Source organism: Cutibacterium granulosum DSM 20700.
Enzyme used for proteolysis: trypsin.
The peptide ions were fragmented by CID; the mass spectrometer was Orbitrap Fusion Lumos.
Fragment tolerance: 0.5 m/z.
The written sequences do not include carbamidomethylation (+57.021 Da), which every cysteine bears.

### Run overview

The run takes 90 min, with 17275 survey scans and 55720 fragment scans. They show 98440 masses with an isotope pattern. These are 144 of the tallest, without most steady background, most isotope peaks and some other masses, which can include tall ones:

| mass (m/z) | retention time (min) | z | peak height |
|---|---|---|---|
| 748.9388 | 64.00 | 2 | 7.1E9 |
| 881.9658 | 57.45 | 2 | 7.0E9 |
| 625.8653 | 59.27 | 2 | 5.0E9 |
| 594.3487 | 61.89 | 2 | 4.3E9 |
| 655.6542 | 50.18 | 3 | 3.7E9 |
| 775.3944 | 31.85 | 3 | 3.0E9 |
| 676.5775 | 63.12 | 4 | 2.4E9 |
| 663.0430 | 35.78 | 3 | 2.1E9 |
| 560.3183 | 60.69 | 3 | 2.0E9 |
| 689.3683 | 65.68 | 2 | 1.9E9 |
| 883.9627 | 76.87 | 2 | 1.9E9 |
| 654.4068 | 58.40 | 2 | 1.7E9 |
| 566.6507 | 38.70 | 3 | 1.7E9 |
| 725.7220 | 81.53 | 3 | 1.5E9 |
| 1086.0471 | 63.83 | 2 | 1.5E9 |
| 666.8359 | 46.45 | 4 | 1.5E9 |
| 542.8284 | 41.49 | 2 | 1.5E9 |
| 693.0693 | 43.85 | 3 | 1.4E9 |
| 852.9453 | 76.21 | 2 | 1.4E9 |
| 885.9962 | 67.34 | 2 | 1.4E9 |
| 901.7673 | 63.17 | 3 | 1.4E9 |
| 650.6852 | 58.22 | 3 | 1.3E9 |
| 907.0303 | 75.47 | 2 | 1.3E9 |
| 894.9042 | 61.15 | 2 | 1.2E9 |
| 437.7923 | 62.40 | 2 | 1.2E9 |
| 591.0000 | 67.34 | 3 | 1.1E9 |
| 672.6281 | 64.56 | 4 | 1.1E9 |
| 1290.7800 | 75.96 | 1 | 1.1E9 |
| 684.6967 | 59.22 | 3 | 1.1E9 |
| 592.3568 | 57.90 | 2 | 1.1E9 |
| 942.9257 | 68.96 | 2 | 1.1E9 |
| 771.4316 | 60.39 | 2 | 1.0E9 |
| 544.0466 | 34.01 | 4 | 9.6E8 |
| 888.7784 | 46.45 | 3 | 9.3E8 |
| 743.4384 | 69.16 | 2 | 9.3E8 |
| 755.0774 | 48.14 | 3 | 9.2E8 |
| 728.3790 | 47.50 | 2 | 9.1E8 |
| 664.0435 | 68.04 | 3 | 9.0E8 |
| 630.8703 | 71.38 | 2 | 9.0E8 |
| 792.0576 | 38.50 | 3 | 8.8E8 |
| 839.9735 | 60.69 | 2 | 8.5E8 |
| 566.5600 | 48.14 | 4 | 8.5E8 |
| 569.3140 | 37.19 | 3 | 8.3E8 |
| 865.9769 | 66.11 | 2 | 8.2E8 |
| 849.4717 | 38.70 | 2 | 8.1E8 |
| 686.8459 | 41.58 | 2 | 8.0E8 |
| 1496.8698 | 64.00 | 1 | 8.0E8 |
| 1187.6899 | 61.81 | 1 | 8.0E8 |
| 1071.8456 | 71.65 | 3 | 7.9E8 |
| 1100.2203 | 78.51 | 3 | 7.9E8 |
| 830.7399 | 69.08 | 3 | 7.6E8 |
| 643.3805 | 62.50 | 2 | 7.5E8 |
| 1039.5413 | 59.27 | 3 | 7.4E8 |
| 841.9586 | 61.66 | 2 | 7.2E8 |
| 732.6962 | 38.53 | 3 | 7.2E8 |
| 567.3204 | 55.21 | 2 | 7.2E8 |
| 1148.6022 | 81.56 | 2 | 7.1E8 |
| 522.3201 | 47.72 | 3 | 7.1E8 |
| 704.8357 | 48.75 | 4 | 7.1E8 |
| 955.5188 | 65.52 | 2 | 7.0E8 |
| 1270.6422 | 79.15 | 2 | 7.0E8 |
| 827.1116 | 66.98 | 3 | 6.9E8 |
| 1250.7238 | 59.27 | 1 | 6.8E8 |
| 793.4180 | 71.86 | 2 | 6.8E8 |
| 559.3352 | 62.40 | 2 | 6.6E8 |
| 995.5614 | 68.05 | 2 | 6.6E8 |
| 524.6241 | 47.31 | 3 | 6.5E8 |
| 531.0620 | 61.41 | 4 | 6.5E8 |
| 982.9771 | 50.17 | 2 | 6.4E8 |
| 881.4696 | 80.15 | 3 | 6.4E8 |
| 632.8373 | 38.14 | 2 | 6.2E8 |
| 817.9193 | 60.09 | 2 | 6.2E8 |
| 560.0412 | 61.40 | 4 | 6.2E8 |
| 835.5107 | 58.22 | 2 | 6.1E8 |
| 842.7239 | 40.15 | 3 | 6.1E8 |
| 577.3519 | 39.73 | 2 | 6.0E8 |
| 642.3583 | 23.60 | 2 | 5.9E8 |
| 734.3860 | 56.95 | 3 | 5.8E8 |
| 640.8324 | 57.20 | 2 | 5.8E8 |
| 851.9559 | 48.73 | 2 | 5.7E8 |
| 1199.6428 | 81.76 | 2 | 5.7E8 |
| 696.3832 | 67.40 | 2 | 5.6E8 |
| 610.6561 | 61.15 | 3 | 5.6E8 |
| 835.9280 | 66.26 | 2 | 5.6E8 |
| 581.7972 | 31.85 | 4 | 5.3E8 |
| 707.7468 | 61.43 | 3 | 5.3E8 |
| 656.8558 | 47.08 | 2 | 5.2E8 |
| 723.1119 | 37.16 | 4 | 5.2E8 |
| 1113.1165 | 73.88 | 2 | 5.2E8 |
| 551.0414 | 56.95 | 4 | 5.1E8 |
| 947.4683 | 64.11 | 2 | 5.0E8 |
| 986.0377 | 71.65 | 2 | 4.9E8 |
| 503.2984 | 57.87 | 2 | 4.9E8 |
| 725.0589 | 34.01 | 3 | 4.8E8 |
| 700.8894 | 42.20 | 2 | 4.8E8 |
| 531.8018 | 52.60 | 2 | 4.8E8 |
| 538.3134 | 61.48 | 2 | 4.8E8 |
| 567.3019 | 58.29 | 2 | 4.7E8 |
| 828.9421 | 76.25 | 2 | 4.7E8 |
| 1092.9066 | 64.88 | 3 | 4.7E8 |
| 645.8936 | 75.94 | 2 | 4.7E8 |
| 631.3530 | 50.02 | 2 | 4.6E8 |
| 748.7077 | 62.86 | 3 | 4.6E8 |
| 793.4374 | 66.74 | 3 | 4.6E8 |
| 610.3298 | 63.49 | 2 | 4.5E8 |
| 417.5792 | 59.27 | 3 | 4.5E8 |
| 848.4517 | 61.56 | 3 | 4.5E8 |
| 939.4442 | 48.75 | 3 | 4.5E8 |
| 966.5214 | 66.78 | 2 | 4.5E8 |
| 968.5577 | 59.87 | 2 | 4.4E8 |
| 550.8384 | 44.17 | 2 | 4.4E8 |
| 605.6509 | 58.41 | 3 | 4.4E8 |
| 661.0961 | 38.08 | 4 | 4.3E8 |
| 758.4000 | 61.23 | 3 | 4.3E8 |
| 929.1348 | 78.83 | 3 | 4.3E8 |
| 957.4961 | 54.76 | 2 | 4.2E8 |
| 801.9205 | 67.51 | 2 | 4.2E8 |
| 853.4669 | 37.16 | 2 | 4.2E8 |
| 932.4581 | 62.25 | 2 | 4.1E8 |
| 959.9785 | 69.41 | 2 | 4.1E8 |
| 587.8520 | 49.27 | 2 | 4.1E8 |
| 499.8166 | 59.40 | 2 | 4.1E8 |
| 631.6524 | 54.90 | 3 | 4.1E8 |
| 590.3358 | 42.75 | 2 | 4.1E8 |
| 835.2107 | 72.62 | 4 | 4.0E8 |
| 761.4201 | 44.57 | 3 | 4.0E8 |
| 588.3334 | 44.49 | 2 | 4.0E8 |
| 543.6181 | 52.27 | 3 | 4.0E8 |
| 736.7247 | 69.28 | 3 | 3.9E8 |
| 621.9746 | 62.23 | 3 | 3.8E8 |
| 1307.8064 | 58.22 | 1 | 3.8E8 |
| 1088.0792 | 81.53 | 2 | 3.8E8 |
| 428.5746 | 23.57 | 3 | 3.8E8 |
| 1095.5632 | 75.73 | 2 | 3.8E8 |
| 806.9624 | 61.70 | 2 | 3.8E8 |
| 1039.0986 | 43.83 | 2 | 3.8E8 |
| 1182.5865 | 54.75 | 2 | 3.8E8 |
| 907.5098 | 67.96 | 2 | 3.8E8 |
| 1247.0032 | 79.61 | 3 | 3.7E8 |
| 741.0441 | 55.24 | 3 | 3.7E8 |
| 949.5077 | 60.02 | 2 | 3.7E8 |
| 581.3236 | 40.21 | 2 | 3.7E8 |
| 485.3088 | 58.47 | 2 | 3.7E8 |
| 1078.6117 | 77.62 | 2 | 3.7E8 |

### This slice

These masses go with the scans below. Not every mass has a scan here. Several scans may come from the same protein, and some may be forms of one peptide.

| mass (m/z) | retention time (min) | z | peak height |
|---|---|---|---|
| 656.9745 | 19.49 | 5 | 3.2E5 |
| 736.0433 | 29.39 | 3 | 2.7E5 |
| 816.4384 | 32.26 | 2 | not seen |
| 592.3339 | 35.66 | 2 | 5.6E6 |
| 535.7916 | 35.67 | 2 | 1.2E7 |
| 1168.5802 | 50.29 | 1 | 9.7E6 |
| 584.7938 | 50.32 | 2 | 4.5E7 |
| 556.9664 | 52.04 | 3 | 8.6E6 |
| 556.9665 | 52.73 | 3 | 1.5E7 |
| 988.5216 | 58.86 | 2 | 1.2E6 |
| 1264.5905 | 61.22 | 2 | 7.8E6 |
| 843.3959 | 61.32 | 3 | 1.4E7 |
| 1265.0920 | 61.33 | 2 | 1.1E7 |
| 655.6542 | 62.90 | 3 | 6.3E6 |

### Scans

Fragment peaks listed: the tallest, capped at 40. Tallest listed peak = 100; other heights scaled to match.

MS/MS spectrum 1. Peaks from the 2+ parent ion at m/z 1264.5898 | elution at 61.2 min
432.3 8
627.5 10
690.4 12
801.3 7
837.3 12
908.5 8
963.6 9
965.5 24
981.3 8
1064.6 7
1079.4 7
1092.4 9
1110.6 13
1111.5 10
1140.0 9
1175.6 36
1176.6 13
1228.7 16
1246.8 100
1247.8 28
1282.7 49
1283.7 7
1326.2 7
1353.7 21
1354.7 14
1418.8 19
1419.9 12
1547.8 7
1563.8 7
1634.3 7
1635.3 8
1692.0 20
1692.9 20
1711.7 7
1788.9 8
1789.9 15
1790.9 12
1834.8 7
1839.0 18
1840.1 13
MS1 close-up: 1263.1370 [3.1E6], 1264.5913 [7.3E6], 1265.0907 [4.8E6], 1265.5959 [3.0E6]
Candidates, best first: {"SSYTNHFGSEGDAPIGTIFDVTGR": 0.90}
From: SH3b domain-containing protein (L860_00780, A0A9X5R1I5)
Assigned peaks:
y4	432.3
y8	908.5
y9	965.5
y11	1175.6
y12	1246.8
y14	1418.8
y15	1547.8
y17	1692.0
y18	1839.0
b6	690.4
b9	981.3
b10	1110.6
b12	1282.7
b13	1353.7
b15	1563.8
b18	1834.8
y12-H2O	1228.7
b9-H2O	963.6
b10-H2O	1092.4
b10 13C	1111.5
y11 13C	1176.6
y12 13C	1247.8
b12 13C	1283.7
b13 13C	1354.7
y14 13C	1419.9
y17 13C	1692.9
y18 13C	1840.1

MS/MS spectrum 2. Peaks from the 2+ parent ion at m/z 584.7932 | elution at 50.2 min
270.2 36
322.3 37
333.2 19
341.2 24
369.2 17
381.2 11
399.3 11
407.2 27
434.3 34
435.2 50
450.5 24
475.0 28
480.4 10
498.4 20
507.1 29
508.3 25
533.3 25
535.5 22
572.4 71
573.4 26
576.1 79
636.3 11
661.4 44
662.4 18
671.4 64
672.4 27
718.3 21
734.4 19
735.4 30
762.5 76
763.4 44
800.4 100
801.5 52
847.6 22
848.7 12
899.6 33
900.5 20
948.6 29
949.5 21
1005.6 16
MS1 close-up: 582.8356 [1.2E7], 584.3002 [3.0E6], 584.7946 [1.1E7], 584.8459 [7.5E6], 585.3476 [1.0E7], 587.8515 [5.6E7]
Candidates, best first: {"YGWTQVTWK": 0.99}
From: SH3b domain-containing protein (L860_00780, A0A9X5R1I5)
Assigned peaks:
y2	333.2
y3	434.3
y4	533.3
y5	661.4
y6	762.5
y7	948.6
y7²⁺	475.0
y8	1005.6
b3	407.2
b4	508.3
b5	636.3
b6	735.4
b6-NH3	718.3
prec-H2O²⁺	576.1
y5 13C	662.4
y6 13C	763.4
y7 13C	949.5

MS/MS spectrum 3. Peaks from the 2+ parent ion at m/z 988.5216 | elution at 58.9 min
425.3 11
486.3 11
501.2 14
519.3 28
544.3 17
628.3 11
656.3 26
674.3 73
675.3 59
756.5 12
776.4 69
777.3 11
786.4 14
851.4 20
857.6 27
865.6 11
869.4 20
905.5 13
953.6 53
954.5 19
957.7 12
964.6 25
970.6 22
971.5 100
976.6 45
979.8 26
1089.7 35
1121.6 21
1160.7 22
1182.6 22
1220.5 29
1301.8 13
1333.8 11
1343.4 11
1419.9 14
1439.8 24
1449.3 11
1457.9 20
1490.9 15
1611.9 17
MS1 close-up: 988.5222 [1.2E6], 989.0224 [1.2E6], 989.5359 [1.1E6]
Candidates, best first: {"TVGEVATGTALSITGVTAN[+0.9840]GR": 0.85}
From: SH3b domain-containing protein (L860_00780, A0A9X5R1I5)
Assigned peaks:
y5	519.3
y8	776.4
y10	976.6
y11	1089.7
y12	1160.7
y15	1419.9
y16	1490.9
b5	486.3
b14	1301.8
b16	1457.9
y5-H2O	501.2
b13-H2O	1182.6
b16-H2O	1439.8
b18-H2O	1611.9
prec-H2O²⁺	979.8
y8 13C	777.3

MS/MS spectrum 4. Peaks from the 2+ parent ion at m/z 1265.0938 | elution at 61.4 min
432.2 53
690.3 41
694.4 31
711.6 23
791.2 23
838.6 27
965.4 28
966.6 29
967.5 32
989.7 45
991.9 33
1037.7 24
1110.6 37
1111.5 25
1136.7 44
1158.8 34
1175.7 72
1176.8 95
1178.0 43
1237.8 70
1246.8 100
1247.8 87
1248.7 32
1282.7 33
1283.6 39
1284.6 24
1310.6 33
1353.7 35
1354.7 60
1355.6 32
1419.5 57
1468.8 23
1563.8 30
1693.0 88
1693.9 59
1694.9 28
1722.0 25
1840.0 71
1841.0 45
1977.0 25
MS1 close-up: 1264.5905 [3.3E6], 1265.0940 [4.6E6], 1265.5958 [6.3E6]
Candidates, best first: {"SSYTNHFGSEGDAPIGTIFDVTGR via the M+1 peak": 0.85}
From: SH3b domain-containing protein (L860_00780, A0A9X5R1I5)
Assigned peaks:
y4	432.2
y6	694.4
y9	965.4
y11	1175.7
y12	1246.8
b6	690.3
b10	1110.6
b12	1282.7
b13	1353.7
b15	1563.8
b17	1722.0
b19²⁺	991.9
b10 13C	1111.5
y12 13C	1247.8

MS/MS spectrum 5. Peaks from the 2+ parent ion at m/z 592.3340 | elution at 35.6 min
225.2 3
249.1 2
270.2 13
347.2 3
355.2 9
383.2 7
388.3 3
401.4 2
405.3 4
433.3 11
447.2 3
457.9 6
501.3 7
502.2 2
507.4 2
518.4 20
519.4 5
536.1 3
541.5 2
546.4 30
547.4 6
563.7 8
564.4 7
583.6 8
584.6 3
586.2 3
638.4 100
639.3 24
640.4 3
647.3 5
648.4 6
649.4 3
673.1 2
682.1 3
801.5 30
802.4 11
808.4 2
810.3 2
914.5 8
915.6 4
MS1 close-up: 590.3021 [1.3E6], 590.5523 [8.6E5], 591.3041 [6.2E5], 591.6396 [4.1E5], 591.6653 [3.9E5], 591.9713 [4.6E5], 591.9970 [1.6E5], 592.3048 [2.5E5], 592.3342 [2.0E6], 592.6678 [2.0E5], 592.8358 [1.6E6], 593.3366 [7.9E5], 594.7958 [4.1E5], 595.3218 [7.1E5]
Candidates, best first: {"LGVLYPGHTAR": 0.99}
From: SH3b domain-containing protein (L860_00780, A0A9X5R1I5)
Assigned peaks:
y3	347.2
y6	638.4
y7	801.5
y8	914.5
y8²⁺	457.9
y9²⁺	507.4
b3	270.2
b4	383.2
b5	546.4
a4	355.2
a5	518.4
b5 13C	547.4
y6 13C	639.3
y7 13C	802.4
y8 13C	915.6

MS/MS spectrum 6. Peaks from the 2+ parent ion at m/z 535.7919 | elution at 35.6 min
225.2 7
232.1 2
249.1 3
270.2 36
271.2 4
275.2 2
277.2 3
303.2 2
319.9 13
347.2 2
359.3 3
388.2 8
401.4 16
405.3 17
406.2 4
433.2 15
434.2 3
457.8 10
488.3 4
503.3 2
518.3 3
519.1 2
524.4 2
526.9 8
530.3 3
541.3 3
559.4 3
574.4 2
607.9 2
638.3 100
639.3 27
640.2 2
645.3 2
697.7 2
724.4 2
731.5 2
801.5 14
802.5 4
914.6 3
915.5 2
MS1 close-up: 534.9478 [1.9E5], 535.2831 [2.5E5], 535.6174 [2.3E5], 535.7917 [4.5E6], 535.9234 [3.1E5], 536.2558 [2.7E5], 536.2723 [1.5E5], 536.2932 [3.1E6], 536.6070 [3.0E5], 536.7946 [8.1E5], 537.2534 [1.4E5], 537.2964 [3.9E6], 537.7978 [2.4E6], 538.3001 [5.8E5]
Against scan 5, the neutral mass is about 113.08 Da lighter. The two peak together, so the shorter may have broken off the longer in the ion source. Recurring here: scan 5's y3, y6, y7, y8 and y8²⁺. Moved by the same mass: that scan's b4 to 270.2 (b3 here), b5 to 433.2 (b4 here).
Candidates, best first: {"GVLYPGHTAR": 0.99}
From: SH3b domain-containing protein (L860_00780, A0A9X5R1I5)
Assigned peaks:
y3	347.2
y5	541.3
y6	638.3
y6²⁺	319.9
y7	801.5
y7²⁺	401.4
y8	914.6
y8²⁺	457.8
b3	270.2
b4	433.2
b5	530.3
b7	724.4
a4	405.3
a6	559.4
prec-H2O²⁺	526.9
b4 13C	434.2
y6 13C	639.3
y7 13C	802.5
y8 13C	915.5

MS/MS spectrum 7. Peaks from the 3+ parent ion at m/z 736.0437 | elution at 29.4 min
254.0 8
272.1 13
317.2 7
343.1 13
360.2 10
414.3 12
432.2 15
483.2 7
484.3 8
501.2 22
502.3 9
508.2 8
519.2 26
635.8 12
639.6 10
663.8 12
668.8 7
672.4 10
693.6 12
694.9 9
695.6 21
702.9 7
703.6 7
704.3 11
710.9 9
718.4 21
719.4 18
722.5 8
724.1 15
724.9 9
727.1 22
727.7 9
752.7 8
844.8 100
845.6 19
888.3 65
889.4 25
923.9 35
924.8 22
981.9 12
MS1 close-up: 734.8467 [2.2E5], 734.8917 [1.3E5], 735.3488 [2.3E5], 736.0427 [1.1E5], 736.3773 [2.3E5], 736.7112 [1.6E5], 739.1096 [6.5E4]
Candidates, best first: {"DSSAASPSN[+0.9840]THVTLRPSPGVPK": 0.80}
From: SH3b domain-containing protein (L860_00780, A0A9X5R1I5), if the peptide is right
Assigned peaks:
y13²⁺	694.9
y14²⁺	752.7
y16²⁺	844.8
y17²⁺	888.3
y18²⁺	923.9
y20³⁺	668.8
b5	432.2
b6	519.2
b20²⁺	981.9
b3-H2O	272.1
b6-H2O	501.2
y3 or b4-H2O	343.1
b6-H2O 13C	502.3

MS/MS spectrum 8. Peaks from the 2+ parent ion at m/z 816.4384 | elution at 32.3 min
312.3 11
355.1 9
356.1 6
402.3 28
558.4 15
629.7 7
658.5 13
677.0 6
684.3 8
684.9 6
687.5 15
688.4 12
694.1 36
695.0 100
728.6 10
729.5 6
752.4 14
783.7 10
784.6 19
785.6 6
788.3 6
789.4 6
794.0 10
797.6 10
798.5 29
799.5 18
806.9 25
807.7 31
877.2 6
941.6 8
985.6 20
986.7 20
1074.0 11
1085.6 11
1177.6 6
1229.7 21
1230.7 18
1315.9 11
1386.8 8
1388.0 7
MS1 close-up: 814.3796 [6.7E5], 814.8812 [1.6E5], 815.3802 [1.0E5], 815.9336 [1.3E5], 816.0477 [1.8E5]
Candidates, best first: {"LMAGGSEGLSGLRPSAK via the M+1 peak": 0.90}
From: SH3b domain-containing protein (L860_00780, A0A9X5R1I5)
Assigned peaks:
y4	402.3
y5	558.4
y7	728.6
y10	985.6
y14	1315.9
y14²⁺	658.5
y15	1386.8
y15²⁺	694.1
b13	1229.7
y8-H2O	797.6
y15-H2O²⁺	684.9
b9-H2O or y8-NH3	798.5
prec-H2O²⁺	806.9
y7 13C	729.5
b13 13C	1230.7
y15 13C	1388.0

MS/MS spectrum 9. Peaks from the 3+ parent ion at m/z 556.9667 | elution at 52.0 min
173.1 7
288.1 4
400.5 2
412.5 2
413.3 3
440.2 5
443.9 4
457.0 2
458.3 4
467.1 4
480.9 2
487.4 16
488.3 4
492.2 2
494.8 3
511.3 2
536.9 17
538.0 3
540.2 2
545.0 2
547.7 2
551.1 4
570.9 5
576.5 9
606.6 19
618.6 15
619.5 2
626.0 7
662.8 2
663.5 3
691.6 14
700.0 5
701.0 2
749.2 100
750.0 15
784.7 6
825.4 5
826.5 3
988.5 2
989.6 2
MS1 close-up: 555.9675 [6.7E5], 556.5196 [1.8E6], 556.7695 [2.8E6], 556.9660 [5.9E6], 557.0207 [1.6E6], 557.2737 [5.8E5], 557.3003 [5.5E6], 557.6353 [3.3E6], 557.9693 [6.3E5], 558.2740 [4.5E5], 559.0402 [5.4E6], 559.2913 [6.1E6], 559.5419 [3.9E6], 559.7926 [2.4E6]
Candidates, best first: {"TAN[+0.9840]GLAEVIWQGRPR": 0.98}
From: SH3b domain-containing protein (L860_00780, A0A9X5R1I5)
Assigned peaks:
y7²⁺	457.0
y9²⁺	570.9
y10²⁺	606.6
y12²⁺	691.6
y13²⁺	749.2
y14²⁺	784.7
b2	173.1
b3	288.1
b5	458.3
b5-H2O	440.2
b6-H2O	511.3
prec-H2O³⁺	551.1

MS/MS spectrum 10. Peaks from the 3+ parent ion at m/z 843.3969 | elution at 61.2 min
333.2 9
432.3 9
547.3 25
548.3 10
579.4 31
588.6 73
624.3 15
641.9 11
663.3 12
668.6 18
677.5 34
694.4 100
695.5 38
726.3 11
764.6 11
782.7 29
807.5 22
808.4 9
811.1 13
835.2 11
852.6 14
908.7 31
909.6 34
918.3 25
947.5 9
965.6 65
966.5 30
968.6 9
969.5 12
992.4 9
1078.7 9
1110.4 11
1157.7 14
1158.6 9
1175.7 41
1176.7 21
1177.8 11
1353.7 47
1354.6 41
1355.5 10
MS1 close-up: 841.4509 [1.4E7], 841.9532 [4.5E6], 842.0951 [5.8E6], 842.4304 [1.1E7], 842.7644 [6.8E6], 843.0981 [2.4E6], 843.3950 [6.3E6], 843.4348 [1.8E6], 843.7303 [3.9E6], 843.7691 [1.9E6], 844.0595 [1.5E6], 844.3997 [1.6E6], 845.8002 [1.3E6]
Same neutral mass as scan 1, in a different charge state and at about the same time. The peaks in common include scan 1's b10, b13, y4, y8, y9 and y11.
Candidates, best first: {"SSYTNHFGSEGDAPIGTIFDVTGR": 0.99}
From: SH3b domain-containing protein (L860_00780, A0A9X5R1I5)
Assigned peaks:
y3	333.2
y4	432.3
y5	547.3
y6	694.4
y7	807.5
y8	908.7
y9	965.6
y10	1078.7
y11	1175.7
y11²⁺	588.6
y12²⁺	624.3
b10	1110.4
b12²⁺	641.9
b13	1353.7
b13²⁺	677.5
b15²⁺	782.7
b16²⁺	811.1
b18²⁺	918.3
y9-H2O	947.5
y11-H2O	1157.7
b13-H2O²⁺	668.6
b17-H2O²⁺	852.6
y5 13C	548.3
y6 13C	695.5
y7 13C	808.4
y9 13C	966.5
y11 13C	1176.7
b13 13C	1354.6

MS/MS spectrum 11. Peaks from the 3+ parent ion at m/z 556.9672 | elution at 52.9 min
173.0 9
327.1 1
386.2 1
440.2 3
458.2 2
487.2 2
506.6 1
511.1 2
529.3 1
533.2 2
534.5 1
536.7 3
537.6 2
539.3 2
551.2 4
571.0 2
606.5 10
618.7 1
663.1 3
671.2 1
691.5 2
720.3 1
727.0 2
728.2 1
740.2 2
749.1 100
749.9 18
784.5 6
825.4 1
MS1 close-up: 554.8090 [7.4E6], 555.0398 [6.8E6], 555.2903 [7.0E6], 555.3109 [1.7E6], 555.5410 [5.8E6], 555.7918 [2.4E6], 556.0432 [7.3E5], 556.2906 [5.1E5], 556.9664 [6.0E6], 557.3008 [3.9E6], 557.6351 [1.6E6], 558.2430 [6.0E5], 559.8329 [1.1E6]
Same precursor as scan 9. Recurring here: scan 9's b2, b5, y9²⁺, y10²⁺, y12²⁺, y13²⁺ and y14²⁺.
Candidates, best first: {"TAN[+0.9840]GLAEVIWQGRPR": 0.98}
From: SH3b domain-containing protein (L860_00780, A0A9X5R1I5)
Assigned peaks:
y9²⁺	571.0
y10²⁺	606.5
y11²⁺	663.1
y12²⁺	691.5
y13²⁺	749.1
y14²⁺	784.5
b2	173.0
b5	458.2
b5-H2O	440.2
prec-H2O³⁺	551.2

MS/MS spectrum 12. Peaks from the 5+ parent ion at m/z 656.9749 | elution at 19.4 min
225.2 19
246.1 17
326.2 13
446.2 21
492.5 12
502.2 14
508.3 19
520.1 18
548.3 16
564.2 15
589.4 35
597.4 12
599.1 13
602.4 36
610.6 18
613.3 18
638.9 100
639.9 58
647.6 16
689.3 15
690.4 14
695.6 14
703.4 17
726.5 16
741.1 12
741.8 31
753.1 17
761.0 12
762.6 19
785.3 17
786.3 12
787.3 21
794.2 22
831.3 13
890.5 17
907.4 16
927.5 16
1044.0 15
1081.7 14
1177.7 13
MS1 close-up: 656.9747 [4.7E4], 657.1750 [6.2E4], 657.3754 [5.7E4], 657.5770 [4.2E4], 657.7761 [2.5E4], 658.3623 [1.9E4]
Candidates, best first: {"HSTPAKPAHPATPTKPSTPAKPVVRPVVGQAR": 0.90}
From: SH3b domain-containing protein (L860_00780, A0A9X5R1I5)
Assigned peaks:
y2	246.1
y7	726.5
y11²⁺	589.4
b2	225.2
b3	326.2
b9	927.5
b11²⁺	548.3
b12²⁺	599.1
b13²⁺	647.6
y24³⁺ or y16²⁺	831.3
y11 or y23²⁺	1177.7

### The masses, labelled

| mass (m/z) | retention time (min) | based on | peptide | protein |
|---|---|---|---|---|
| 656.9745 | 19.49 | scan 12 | HSTPAKPAHPATPTKPSTPAKPVVRPVVGQAR | SH3b domain-containing protein (A0A9X5R1I5) |
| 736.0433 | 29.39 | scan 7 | DSSAASPSN[+0.9840]THVTLRPSPGVPK (uncertain) | SH3b domain-containing protein (A0A9X5R1I5), if the peptide is right |
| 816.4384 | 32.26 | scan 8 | LMAGGSEGLSGLRPSAK via the M+1 peak | SH3b domain-containing protein (A0A9X5R1I5) |
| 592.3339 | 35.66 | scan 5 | LGVLYPGHTAR | SH3b domain-containing protein (A0A9X5R1I5) |
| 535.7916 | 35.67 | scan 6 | GVLYPGHTAR | SH3b domain-containing protein (A0A9X5R1I5) |
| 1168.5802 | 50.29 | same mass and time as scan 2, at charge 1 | YGWTQVTWK | SH3b domain-containing protein (A0A9X5R1I5) |
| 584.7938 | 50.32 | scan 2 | YGWTQVTWK | SH3b domain-containing protein (A0A9X5R1I5) |
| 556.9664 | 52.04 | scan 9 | TAN[+0.9840]GLAEVIWQGRPR | SH3b domain-containing protein (A0A9X5R1I5) |
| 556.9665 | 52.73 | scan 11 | TAN[+0.9840]GLAEVIWQGRPR | SH3b domain-containing protein (A0A9X5R1I5) |
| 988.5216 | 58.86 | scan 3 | TVGEVATGTALSITGVTAN[+0.9840]GR | SH3b domain-containing protein (A0A9X5R1I5) |
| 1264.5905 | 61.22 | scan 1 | SSYTNHFGSEGDAPIGTIFDVTGR | SH3b domain-containing protein (A0A9X5R1I5) |
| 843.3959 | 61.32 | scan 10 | SSYTNHFGSEGDAPIGTIFDVTGR | SH3b domain-containing protein (A0A9X5R1I5) |
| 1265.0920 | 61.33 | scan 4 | SSYTNHFGSEGDAPIGTIFDVTGR via the M+1 peak | SH3b domain-containing protein (A0A9X5R1I5) |
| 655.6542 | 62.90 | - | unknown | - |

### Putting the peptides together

- Scans 1, 2, 3, 4, 5, 6, 8, 9, 10, 11 and 12: 8 peptides of SH3b domain-containing protein (L860_00780, A0A9X5R1I5). These scans cover residues 58-68, 75-83, 143-181, 249-280, 395-415 and 471-487 of its 594 residues. Scan 7 may belong here too.